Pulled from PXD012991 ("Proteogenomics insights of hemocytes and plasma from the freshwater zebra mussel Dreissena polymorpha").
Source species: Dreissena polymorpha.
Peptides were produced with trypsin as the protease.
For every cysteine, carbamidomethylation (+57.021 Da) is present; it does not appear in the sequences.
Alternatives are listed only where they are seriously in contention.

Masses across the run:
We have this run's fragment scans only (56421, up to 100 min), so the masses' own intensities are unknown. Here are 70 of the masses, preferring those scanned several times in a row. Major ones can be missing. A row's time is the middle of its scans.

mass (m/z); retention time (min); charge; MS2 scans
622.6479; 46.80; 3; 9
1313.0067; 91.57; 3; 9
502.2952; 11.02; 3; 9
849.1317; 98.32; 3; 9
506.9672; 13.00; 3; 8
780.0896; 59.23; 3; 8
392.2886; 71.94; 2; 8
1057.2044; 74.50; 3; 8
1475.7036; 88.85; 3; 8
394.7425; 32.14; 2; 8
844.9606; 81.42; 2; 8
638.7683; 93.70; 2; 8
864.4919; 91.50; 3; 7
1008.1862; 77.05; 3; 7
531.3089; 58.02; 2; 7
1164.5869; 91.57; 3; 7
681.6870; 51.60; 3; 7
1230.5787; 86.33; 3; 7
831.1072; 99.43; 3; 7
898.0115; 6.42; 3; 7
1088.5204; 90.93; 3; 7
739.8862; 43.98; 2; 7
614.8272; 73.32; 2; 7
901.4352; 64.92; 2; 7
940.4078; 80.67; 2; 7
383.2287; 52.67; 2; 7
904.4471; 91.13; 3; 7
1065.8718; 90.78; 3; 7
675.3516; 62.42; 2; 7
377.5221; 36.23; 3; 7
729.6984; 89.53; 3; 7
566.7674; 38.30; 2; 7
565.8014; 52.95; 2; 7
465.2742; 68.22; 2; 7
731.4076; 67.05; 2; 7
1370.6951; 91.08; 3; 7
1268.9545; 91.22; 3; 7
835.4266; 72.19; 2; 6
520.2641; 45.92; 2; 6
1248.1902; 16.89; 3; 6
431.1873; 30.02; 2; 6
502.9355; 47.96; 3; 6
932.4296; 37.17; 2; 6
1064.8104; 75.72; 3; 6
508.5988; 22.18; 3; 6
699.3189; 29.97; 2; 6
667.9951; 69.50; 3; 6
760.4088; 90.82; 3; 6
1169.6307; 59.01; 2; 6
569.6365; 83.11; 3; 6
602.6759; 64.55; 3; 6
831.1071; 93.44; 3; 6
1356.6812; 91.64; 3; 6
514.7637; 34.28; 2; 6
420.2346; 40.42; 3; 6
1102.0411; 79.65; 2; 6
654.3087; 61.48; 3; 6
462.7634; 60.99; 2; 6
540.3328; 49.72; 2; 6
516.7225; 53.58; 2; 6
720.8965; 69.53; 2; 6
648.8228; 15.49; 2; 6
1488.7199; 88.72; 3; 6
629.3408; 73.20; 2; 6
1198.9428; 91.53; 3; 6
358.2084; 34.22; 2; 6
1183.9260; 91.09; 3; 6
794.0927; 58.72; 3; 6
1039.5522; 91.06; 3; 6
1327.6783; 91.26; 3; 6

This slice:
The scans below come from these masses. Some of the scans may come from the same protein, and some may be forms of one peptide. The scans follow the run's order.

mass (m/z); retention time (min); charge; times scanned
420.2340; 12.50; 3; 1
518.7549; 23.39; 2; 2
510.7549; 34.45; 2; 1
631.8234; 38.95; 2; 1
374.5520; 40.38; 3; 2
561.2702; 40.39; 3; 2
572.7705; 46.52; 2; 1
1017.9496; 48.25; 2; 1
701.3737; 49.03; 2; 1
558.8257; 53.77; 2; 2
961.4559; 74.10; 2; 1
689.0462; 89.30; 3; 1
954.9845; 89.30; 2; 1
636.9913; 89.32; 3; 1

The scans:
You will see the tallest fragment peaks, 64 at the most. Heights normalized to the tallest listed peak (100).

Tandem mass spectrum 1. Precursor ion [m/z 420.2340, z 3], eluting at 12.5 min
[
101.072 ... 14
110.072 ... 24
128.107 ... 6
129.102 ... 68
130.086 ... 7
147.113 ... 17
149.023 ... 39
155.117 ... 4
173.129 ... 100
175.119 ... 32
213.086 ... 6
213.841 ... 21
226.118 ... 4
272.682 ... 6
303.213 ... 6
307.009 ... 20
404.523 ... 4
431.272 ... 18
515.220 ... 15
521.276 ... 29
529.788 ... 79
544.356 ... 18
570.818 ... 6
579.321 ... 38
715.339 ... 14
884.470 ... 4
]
Fragment annotation: y1 at 175.119 | y2 at 303.213 | y3 at 431.272 | y4 at 544.356 | y4 2+ at 272.682 | y8 2+ at 529.788 | y9 2+ at 579.321 | b6 at 715.339 | y8-NH3 2+ at 521.276 | a2 at 173.129 | int(NRED) at 515.220 | imm. Q at 101.072
Putative peptide: TVNREDLQKR [confident]

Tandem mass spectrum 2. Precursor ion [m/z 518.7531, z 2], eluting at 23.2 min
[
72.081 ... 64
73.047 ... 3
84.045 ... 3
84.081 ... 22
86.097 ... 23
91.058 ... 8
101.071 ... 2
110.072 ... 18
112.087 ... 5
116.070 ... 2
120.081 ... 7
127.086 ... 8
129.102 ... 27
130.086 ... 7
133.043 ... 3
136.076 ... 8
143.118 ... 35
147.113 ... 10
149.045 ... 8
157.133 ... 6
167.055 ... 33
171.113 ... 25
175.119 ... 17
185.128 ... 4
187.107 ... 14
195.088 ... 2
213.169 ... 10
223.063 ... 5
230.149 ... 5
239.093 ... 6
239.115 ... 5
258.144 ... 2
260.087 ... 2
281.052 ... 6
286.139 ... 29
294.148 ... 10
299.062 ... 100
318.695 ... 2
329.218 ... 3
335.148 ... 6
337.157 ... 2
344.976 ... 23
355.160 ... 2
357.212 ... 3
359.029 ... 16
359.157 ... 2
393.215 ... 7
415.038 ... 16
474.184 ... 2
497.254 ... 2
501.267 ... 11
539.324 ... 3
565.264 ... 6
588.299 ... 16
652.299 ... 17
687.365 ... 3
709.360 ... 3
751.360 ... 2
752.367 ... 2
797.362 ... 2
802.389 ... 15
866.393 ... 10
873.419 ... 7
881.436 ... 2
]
Fragment annotation: y1 at 147.113 | y2 at 294.148 | y3 at 393.215 | y5 at 565.264 | y6 at 652.299 | y7 at 751.360 | y8 at 866.393 | b2 at 171.113 | b3 at 286.139 | y1-H2O at 129.102 | y1-NH3 at 130.086 | y2-CH4SO at 230.149 | y3-CH4SO at 329.218 | y5-CH4SO at 501.267 | y6-CH4SO at 588.299 | y7-CH4SO at 687.365 | y8-CH4SO at 802.389 | a2 at 143.118 | a3 at 258.144 | int(SGD) at 260.087 | int(DVSG) at 359.157 | imm. V at 72.081 | imm. K-NH3 at 84.081
Putative peptide: VADVSGDVM(+15.99)K [confident]

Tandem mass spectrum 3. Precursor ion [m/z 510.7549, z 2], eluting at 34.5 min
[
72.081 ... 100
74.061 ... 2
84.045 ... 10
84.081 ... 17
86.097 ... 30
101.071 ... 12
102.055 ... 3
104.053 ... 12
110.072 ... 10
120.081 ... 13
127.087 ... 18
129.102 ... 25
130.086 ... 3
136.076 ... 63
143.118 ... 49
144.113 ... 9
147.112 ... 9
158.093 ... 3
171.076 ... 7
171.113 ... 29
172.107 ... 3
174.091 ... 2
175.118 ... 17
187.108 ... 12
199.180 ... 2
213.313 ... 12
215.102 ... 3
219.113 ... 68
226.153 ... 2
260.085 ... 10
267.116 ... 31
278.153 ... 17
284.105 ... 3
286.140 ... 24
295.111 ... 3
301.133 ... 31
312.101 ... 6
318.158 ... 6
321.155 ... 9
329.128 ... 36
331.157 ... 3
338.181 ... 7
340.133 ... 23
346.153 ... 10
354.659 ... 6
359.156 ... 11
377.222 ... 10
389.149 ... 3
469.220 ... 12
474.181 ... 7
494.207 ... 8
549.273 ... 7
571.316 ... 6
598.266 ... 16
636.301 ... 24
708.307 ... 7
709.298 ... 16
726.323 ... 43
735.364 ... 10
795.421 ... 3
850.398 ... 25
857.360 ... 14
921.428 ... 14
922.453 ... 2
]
Relative to scan 2, this peptide measures about 16.00 Da lighter. The peaks in common include scan 2's b2, b3 and y1. Shifted by that mass: that scan's y2 to 278.153, y3 to 377.222, y5 to 549.273, y6 to 636.301, y7 to 735.364.
Fragment annotation: y1 at 147.112 | y2 at 278.153 | y3 at 377.222 | y5 at 549.273 | y6 at 636.301 | y7 at 735.364 | y8 at 850.398 | y9 at 921.428 | b2 at 171.113 | b3 at 286.140 | y1-H2O at 129.102 | y1-NH3 at 130.086 | a2 at 143.118 | int(SGD) at 260.085 | int(DVSG) at 359.156 | imm. V at 72.081 | imm. K-NH3 at 84.081 | imm. M at 104.053
Putative peptide: VADVSGDVMK [confident]

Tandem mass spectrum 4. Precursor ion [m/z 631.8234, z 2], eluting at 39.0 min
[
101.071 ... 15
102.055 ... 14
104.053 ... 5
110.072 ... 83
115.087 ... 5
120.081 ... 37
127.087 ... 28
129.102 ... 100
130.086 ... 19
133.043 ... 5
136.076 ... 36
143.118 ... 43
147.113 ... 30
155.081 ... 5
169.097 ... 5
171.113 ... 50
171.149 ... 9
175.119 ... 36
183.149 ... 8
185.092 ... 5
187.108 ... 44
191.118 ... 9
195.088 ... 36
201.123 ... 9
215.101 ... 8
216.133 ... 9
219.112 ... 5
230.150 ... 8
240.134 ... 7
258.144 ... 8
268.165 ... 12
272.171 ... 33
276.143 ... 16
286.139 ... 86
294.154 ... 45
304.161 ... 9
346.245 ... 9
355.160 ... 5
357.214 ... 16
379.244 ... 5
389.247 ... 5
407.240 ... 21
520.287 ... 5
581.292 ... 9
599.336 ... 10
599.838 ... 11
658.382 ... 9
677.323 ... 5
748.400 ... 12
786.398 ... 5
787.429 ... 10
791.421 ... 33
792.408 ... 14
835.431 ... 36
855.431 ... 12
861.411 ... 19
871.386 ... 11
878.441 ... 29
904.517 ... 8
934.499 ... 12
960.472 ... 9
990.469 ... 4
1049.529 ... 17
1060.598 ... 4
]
Against scan 3, this peptide measures about 242.14 Da heavier. Shared peaks include that scan's b2, b3 and y1. Moved by the same mass: scan 3's y2 to 520.287 (y4 here), y5 to 791.421 (y7 here), y6 to 878.441 (y8 here).
Fragment annotation: y1 at 147.113 | y3 at 389.247 | y4 at 520.287 | y7 at 791.421 | y8 at 878.441 | b2 at 171.113 | b3 at 286.139 | y1-H2O at 129.102 | y1-NH3 at 130.086 | y2-NH3 at 201.123 | y8-NH3 at 861.411 | y9-NH3 at 960.472 | a2 at 143.118 | a3 at 258.144 | imm. M at 104.053
Putative peptide: VADVSGDVMK(+43.01)AK [probable]

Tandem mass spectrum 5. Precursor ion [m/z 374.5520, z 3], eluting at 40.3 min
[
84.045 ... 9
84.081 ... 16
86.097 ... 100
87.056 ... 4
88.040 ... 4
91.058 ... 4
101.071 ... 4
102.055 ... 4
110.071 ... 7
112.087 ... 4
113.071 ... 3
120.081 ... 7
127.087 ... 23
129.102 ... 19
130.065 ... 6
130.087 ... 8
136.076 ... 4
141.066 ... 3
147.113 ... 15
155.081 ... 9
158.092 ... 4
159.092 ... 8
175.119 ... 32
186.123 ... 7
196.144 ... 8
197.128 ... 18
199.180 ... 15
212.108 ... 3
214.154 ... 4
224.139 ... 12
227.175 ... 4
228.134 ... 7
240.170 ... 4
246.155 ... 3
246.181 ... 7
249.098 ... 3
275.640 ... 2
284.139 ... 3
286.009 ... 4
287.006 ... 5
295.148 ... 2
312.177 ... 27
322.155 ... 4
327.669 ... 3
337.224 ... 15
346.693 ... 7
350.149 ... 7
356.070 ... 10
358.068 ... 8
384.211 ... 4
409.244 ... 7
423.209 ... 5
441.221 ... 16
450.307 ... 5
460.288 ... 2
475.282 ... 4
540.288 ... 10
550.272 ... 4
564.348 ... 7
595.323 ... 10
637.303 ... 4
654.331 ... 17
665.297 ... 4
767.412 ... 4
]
Fragment annotation: y1 at 175.119 | y2 at 312.177 | y3 at 441.221 | y4 at 540.288 | y5 at 654.331 | y5 2+ at 327.669 | y6 at 767.412 | y6 2+ at 384.211 | y1-NH3 at 158.092 | y2-NH3 at 295.148 | y3-H2O at 423.209 | y3-H2O 2+ at 212.108 | y5-NH3 at 637.303 | b2-H2O at 224.139 | b3-H2O at 337.224 | b4-H2O at 450.307 | b5-H2O at 564.348 | a1 at 101.071 | a2 at 214.154 | int(LL-CO) at 199.180 | int(LL) at 227.175 | int(LN) at 228.134 | imm. E-H2O at 84.045 | imm. L/I at 86.097 | imm. N at 87.056 | imm. E at 102.055 | imm. H at 110.071 | imm. R-NH3 at 112.087
Putative peptide: QLLLNVEHR [confident]

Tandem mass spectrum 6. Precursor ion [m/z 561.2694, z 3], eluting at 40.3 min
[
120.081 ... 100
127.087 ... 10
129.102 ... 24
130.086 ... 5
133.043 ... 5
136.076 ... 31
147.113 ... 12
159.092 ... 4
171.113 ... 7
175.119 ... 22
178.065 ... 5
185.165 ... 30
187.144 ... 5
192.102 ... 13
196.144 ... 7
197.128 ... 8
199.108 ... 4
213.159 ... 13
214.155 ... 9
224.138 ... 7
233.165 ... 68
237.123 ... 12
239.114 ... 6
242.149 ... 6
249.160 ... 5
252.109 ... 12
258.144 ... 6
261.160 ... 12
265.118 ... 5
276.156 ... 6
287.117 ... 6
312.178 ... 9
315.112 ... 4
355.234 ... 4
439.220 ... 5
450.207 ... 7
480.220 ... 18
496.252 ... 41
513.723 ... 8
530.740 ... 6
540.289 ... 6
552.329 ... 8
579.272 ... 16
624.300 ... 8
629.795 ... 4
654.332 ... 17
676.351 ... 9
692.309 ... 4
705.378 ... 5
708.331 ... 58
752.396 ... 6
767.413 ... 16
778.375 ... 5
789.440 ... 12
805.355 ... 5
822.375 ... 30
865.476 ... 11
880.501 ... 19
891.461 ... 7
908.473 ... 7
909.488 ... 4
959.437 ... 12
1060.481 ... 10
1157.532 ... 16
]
Fragment annotation: y1 at 175.119 | y4 at 496.252 | y6 at 708.331 | y7 at 822.375 | y8 at 959.437 | y8 2+ at 480.220 | y9 at 1060.481 | y9 2+ at 530.740 | y10 at 1157.532 | y10 2+ at 579.272 | y11 2+ at 629.795 | b2 at 261.160 | y7-NH3 at 805.355 | a2 at 233.165 | int(TP-CO) at 171.113 | int(TP) at 199.108 | int(YT-CO) at 237.123 | int(TH) at 239.114 | int(HN) at 252.109 | int(YT) at 265.118 | int(PTHN) at 450.207 | imm. F at 120.081 | imm. Y at 136.076
Putative peptide: FIYTPTHNPDGTYR [confident]

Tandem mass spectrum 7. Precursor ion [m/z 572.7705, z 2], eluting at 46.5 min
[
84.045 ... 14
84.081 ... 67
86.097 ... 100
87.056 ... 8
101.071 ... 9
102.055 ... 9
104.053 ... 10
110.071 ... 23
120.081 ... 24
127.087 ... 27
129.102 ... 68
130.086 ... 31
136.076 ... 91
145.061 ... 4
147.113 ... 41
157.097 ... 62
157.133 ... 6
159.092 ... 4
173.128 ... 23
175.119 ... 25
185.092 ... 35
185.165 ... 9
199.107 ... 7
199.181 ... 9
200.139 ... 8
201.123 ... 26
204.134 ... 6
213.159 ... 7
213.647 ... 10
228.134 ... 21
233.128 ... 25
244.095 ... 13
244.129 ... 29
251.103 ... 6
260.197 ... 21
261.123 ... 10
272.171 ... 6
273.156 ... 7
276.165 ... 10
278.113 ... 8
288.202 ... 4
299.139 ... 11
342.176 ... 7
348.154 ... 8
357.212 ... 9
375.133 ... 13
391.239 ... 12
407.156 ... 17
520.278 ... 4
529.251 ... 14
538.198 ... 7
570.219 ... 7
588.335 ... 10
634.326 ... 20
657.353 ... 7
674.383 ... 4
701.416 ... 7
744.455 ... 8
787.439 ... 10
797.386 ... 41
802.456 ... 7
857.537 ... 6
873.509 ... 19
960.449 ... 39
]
Fragment annotation: y1 at 147.113 | y2 at 260.197 | y3 at 391.239 | y4 at 520.278 | y5 at 634.326 | y6 at 797.386 | y7 at 960.449 | y8 2+ at 529.251 | b2 at 185.092 | b3 at 348.154 | y1-H2O at 129.102 | y1-NH3 at 130.086 | a2 at 157.097 | int(PY-CO) at 233.128 | int(PY) at 261.123 | int(YN) at 278.113 | int(NEM) at 375.133 | int(YNE) at 407.156 | int(YNEM) at 538.198 | int(YYNE) at 570.219 | imm. E-H2O at 84.045 | imm. K-NH3 at 84.081 | imm. L/I at 86.097 | imm. N at 87.056 | imm. E at 102.055 | imm. M at 104.053 | imm. Y at 136.076
Putative peptide: SPYYNEMLK [confident]

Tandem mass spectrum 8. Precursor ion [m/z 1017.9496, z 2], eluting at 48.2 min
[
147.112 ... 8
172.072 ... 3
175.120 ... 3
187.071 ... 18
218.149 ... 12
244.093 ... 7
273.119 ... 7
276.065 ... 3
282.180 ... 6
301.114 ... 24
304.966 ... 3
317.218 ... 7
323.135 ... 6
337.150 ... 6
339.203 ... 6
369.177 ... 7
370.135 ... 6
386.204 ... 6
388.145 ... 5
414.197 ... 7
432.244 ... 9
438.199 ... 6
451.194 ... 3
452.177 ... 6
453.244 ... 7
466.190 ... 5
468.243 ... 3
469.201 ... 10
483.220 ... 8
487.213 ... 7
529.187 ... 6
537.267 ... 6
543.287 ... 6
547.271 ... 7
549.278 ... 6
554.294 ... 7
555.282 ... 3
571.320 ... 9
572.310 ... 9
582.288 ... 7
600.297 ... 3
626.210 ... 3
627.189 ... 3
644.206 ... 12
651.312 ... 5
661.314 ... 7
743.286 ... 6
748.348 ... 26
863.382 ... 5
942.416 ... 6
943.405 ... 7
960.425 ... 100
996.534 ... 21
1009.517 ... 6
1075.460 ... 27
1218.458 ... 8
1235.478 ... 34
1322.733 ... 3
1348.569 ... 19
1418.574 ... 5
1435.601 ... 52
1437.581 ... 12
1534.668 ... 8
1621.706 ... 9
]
Fragment annotation: y1 at 147.112 | y2 at 218.149 | y3 at 317.218 | y4 at 432.244 | y5 at 547.271 | y6 at 661.314 | y7 at 748.348 | y8 at 863.382 | y9 at 960.425 | y11 at 1235.478 | y12 at 1348.569 | y13 at 1435.601 | y14 at 1534.668 | y15 at 1621.706 | b5 at 414.197 | b7 at 600.297 | y9-NH3 at 943.405 | y11-NH3 at 1218.458 | y13-NH3 at 1418.574 | b6-H2O at 483.220 | b7-H2O at 582.288 | a5 at 386.204 | int(GGG) at 172.072 | int(GE) at 187.071 | int(GGE) at 244.093 | int(CD) at 276.065 | int(GGGE) at 301.114 | int(PDSND) at 529.187
Putative peptide: IGGGESVSLCDPDSNDDVAK [confident]

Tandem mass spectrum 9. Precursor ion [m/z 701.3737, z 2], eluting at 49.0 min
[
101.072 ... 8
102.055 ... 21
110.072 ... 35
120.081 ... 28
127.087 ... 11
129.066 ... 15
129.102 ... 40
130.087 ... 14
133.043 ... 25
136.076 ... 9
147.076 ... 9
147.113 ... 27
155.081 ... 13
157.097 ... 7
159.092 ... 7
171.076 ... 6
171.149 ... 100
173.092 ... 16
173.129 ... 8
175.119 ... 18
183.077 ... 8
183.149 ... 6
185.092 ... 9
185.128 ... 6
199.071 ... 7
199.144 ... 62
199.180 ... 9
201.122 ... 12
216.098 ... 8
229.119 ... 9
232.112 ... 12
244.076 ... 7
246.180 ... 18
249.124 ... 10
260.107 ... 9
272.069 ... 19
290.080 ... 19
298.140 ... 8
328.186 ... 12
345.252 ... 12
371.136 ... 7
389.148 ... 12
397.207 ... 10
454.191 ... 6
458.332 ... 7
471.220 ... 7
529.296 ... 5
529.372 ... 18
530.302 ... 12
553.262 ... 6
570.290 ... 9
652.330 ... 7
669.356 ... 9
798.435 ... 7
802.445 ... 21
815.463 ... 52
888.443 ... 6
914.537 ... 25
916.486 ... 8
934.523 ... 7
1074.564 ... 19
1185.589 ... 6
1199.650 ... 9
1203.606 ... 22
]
Fragment annotation: y1 at 147.113 | y2 at 246.180 | y3 at 345.252 | y4 at 458.332 | y5 at 529.372 | y8 at 815.463 | y9 at 914.537 | y10 at 1074.564 | y11 at 1203.606 | b2 at 199.144 | b3 at 328.186 | y1-H2O at 129.102 | y1-NH3 at 130.087 | y8-NH3 at 798.435 | y11-H2O at 1185.589 | a2 at 171.149 | int(AL) at 185.128 | int(VE-CO) at 201.122 | int(VE) at 229.119 | int(CV-CO) at 232.112 | int(CV) at 260.107 | int(EC-H2O) at 272.069 | int(EC) at 290.080 | int(VEC-H2O) at 371.136 | int(VEC) at 389.148 | imm. E at 102.055 | imm. C(cam) at 133.043
Putative peptide: VVECVNGDALVVK [confident]

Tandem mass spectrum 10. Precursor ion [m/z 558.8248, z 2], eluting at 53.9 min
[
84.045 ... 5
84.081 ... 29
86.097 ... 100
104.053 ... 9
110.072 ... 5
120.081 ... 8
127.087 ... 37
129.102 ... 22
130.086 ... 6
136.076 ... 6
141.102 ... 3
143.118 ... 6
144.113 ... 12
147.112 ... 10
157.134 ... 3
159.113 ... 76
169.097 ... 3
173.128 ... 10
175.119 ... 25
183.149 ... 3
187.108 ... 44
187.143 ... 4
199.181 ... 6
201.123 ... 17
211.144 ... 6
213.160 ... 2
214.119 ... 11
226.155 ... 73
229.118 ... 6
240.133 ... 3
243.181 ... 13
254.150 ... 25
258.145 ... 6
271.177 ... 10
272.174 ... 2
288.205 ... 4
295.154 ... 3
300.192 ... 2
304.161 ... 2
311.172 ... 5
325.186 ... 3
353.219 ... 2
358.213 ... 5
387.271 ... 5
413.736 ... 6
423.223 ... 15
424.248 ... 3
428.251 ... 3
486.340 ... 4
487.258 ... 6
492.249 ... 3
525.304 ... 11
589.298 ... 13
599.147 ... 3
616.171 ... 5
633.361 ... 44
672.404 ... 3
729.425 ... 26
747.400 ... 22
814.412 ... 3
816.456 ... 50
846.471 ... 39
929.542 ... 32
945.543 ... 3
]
Fragment annotation: y1 at 175.119 | y2 at 288.205 | y3 at 387.271 | y4 at 486.340 | y6 at 672.404 | y7 at 729.425 | y8 at 816.456 | y9 at 929.542 | b2 at 187.108 | b3 at 300.192 | y2-NH3 at 271.177 | b2-H2O at 169.097 | a2 at 159.113 | int(LS-CO) at 173.128 | int(LS) at 201.123 | int(VL) at 213.160 | int(LSG-H2O) at 240.133 | int(LSG) at 258.145 | imm. L/I at 86.097
Putative peptide: SVLSGDAVVIR picked at isotope +1 [confident]

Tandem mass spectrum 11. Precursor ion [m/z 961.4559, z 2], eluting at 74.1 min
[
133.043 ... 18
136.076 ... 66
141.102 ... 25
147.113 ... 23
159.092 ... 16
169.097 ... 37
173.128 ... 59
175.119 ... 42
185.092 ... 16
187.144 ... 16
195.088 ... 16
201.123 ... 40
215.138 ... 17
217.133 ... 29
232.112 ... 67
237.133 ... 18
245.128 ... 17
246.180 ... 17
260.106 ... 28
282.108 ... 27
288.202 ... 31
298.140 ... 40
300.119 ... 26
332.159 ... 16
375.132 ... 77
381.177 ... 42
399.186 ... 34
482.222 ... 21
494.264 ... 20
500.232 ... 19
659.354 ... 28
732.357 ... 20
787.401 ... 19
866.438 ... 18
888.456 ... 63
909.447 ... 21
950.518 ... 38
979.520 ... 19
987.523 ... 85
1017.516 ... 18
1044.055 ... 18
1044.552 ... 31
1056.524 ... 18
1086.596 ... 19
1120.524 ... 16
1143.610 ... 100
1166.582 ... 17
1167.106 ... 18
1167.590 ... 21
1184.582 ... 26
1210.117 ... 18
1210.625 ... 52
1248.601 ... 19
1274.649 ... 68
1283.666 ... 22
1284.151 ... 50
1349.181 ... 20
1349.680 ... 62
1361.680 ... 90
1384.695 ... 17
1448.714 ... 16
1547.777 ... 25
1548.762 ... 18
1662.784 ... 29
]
Fragment annotation: y1 at 175.119 | y2 at 288.202 | y6 at 659.354 | y7 at 787.401 | y8 at 888.456 | y9 at 987.523 | y9 2+ at 494.264 | y10 at 1086.596 | y11 at 1143.610 | y12 at 1274.649 | y13 at 1361.680 | y14 at 1547.777 | y15 at 1662.784 | b2 at 260.106 | b3 at 375.132 | a1 at 133.043 | a2 at 232.112 | int(VT-CO) at 173.128 | int(VT) at 201.123 | imm. W at 159.092
Putative peptide: CVDWSMGVVTQGAENLR [probable]

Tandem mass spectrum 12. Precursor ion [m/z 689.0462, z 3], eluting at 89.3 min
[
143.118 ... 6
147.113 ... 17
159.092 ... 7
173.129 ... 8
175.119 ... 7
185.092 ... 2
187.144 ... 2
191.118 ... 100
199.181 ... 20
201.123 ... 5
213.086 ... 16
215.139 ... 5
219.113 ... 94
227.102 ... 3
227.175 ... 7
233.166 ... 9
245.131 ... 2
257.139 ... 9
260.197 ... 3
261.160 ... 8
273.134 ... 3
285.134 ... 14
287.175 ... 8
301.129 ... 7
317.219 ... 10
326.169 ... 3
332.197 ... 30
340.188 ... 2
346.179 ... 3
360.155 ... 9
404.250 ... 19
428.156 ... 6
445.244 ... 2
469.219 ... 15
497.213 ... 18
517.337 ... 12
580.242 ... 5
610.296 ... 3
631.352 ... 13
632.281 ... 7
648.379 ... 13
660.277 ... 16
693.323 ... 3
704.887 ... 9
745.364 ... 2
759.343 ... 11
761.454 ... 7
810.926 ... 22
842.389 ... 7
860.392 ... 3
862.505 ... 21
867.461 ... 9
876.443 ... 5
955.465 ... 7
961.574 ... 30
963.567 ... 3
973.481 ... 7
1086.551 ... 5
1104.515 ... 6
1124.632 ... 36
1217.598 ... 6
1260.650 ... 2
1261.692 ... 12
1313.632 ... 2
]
Fragment annotation: y1 at 147.113 | y2 at 260.197 | y3 at 317.219 | y4 at 404.250 | y5 at 517.337 | y6 at 648.379 | y7 at 761.454 | y8 at 862.505 | y9 at 961.574 | y10 at 1124.632 | y11 at 1261.692 | y11 2+ at 631.352 | y12 2+ at 704.887 | y14 2+ at 810.926 | y15 2+ at 867.461 | b2 at 219.113 | b3 at 332.197 | b9-H2O at 1086.551 | a2 at 191.118 | int(VT-CO) at 173.129 | int(PD-CO) at 185.092 | int(TI-CO) at 187.144 | int(LL-CO) at 199.181 | int(VT) at 201.123 | int(PD) at 213.086 | int(TI) at 215.139 | int(LL) at 227.175 | int(FL-CO) at 233.166 | int(IM) at 245.131 | int(FH-CO) at 257.139 | int(FL) at 261.160 | int(HY-CO) at 273.134 | int(FH) at 285.134 | int(HY) at 301.129 | int(LPD) at 326.169 | int(TIM) at 346.179 | int(PDF) at 360.155 | int(VTIM) at 445.244 | int(PDFH) at 497.213 | int(PDFHY) at 660.277 | int(PDFHYV) at 759.343
Putative peptide: AFLLPDFHYVTIMLSGIK [confident]

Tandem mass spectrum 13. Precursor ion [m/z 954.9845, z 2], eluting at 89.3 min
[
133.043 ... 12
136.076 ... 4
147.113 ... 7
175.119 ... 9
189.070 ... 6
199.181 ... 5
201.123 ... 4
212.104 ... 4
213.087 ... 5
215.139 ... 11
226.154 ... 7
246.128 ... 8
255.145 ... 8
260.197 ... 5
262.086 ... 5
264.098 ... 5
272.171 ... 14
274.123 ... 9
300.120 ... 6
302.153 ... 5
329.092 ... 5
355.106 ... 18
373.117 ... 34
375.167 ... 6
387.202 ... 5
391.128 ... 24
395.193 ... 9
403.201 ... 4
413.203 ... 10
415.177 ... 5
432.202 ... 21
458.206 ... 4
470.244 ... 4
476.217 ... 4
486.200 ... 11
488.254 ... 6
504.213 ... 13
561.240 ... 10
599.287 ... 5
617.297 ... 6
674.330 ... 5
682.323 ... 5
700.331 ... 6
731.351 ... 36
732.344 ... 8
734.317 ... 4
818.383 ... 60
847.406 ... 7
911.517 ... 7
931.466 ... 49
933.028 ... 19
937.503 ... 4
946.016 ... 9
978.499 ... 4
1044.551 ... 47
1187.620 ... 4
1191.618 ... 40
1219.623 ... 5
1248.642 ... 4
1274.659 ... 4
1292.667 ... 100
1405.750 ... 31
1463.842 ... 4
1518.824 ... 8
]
Fragment annotation: y1 at 175.119 | y2 at 272.171 | y3 at 432.202 | y4 at 561.240 | y5 at 674.330 | y6 at 731.351 | y7 at 818.383 | y8 at 931.466 | y9 at 1044.551 | y10 at 1191.618 | y11 at 1292.667 | y12 at 1405.750 | y13 at 1518.824 | b3 at 391.128 | b4 at 504.213 | b5 at 617.297 | b8 at 978.499 | y2-NH3 at 255.145 | y3-NH3 at 415.177 | y11-H2O at 1274.659 | b2-H2O at 213.087 | b3-H2O at 373.117 | b4-H2O at 486.200 | b5-H2O at 599.287 | b6-H2O at 700.331 | b7-H2O at 847.406 | a4 at 476.217 | int(IS) at 201.123 | int(IT) at 215.139 | int(CL-CO) at 246.128 | int(TC) at 262.086 | int(CL) at 274.123 | int(TCL) at 375.167 | int(TCLI) at 488.254 | imm. C(cam) at 133.043
Putative peptide: ETCLITFLISGIECPR [confident]

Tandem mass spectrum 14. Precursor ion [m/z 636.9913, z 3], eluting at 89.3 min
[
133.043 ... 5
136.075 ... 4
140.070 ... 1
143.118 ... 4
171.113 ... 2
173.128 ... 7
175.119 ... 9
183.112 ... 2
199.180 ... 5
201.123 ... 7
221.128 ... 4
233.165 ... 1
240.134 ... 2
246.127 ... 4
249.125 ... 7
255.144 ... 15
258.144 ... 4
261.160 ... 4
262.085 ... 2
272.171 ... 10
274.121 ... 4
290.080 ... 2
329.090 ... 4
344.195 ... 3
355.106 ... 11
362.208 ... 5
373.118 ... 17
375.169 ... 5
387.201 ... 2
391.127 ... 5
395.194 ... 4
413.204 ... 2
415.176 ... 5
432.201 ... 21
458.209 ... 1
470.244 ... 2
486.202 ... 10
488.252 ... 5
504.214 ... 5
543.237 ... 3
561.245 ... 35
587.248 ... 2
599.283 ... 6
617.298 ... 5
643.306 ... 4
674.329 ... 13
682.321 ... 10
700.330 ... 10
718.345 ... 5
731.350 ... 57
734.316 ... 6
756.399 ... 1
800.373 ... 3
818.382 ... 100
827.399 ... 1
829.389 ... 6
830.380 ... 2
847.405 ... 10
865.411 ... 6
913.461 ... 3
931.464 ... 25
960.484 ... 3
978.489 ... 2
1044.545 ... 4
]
Same neutral mass as scan 13, in a different charge state and at about the same time. Shared peaks include scan 13's y2, y3, y4, y5, y6, y7, y8 and y9.
Fragment annotation: y1 at 175.119 | y2 at 272.171 | y3 at 432.201 | y4 at 561.245 | y5 at 674.329 | y6 at 731.350 | y7 at 818.382 | y8 at 931.464 | y9 at 1044.545 | b3 at 391.127 | b4 at 504.214 | b5 at 617.298 | b6 at 718.345 | b7 at 865.411 | b8 at 978.489 | y2-NH3 at 255.144 | y3-NH3 at 415.176 | y4-H2O at 543.237 | y7-H2O at 800.373 | y8-H2O at 913.461 | b3-H2O at 373.118 | b4-H2O at 486.202 | b5-H2O at 599.283 | b6-H2O at 700.330 | b7-H2O at 847.405 | b8-H2O at 960.484 | int(GI-CO) at 143.118 | int(GI) at 171.113 | int(IS-CO) at 173.128 | int(IS-H2O) at 183.112 | int(IS) at 201.123 | int(TF-CO) at 221.128 | int(FL-CO) at 233.165 | int(ISG-H2O) at 240.134 | int(CL-CO) at 246.127 | int(TF) at 249.125 | int(ISG) at 258.144 | int(FL) at 261.160 | int(TC) at 262.085 | int(CL) at 274.121 | int(EC) at 290.080 | int(ITF-H2O) at 344.195 | int(ITF) at 362.208 | int(TCL) at 375.169 | int(TCLI) at 488.252 | imm. C(cam) at 133.043
Putative peptide: ETCLITFLISGIECPR [confident]

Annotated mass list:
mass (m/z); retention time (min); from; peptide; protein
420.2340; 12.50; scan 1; TVNREDLQKR; Uncharacterized protein (A0A9D4RA92)
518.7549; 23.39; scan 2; VADVSGDVM(+15.99)K; Staphylococcal nuclease domain-containing protein 1 (A0A9D4CJC2)
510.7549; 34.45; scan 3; VADVSGDVMK; Staphylococcal nuclease domain-containing protein 1 (A0A9D4CJC2)
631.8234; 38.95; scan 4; VADVSGDVMK(+43.01)AK; Staphylococcal nuclease domain-containing protein 1 (A0A9D4CJC2)
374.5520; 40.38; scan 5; QLLLNVEHR; Staphylococcal nuclease domain-containing protein 1 (A0A9D4CJC2)
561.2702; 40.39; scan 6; FIYTPTHNPDGTYR; Uncharacterized protein (A0A9D4RA92)
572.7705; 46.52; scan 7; SPYYNEMLK; Staphylococcal nuclease domain-containing protein 1 (A0A9D4CJC2)
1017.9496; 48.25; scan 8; IGGGESVSLCDPDSNDDVAK; Staphylococcal nuclease domain-containing protein 1 (A0A9D4CJC2)
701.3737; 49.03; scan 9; VVECVNGDALVVK; Staphylococcal nuclease domain-containing protein 1 (A0A9D4CJC2)
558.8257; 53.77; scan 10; SVLSGDAVVIR picked at isotope +1; Staphylococcal nuclease domain-containing protein 1 (A0A9D4CJC2)
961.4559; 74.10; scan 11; CVDWSMGVVTQGAENLR; Staphylococcal nuclease domain-containing protein 1 (A0A9D4CJC2)
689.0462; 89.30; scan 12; AFLLPDFHYVTIMLSGIK; Staphylococcal nuclease domain-containing protein 1 (A0A9D4CJC2)
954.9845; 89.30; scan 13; ETCLITFLISGIECPR; Staphylococcal nuclease domain-containing protein 1 (A0A9D4CJC2)
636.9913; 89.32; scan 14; ETCLITFLISGIECPR; Staphylococcal nuclease domain-containing protein 1 (A0A9D4CJC2)

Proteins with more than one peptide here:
- Scans 1 and 6: 2 peptides of Uncharacterized protein (DPMN_101636, A0A9D4RA92). These scans cover residues 8-21 and 70-79 of its 123 residues.
- Scans 2, 3, 4, 5, 7, 8, 9, 10, 11, 12, 13 and 14: 10 peptides of Staphylococcal nuclease domain-containing protein 1 (DPMN_051193, A0A9D4CJC2). These scans cover residues 14-24, 206-223, 292-308, 345-357, 501-512, 544-559, 635-643 and 819-847 of its 907 residues.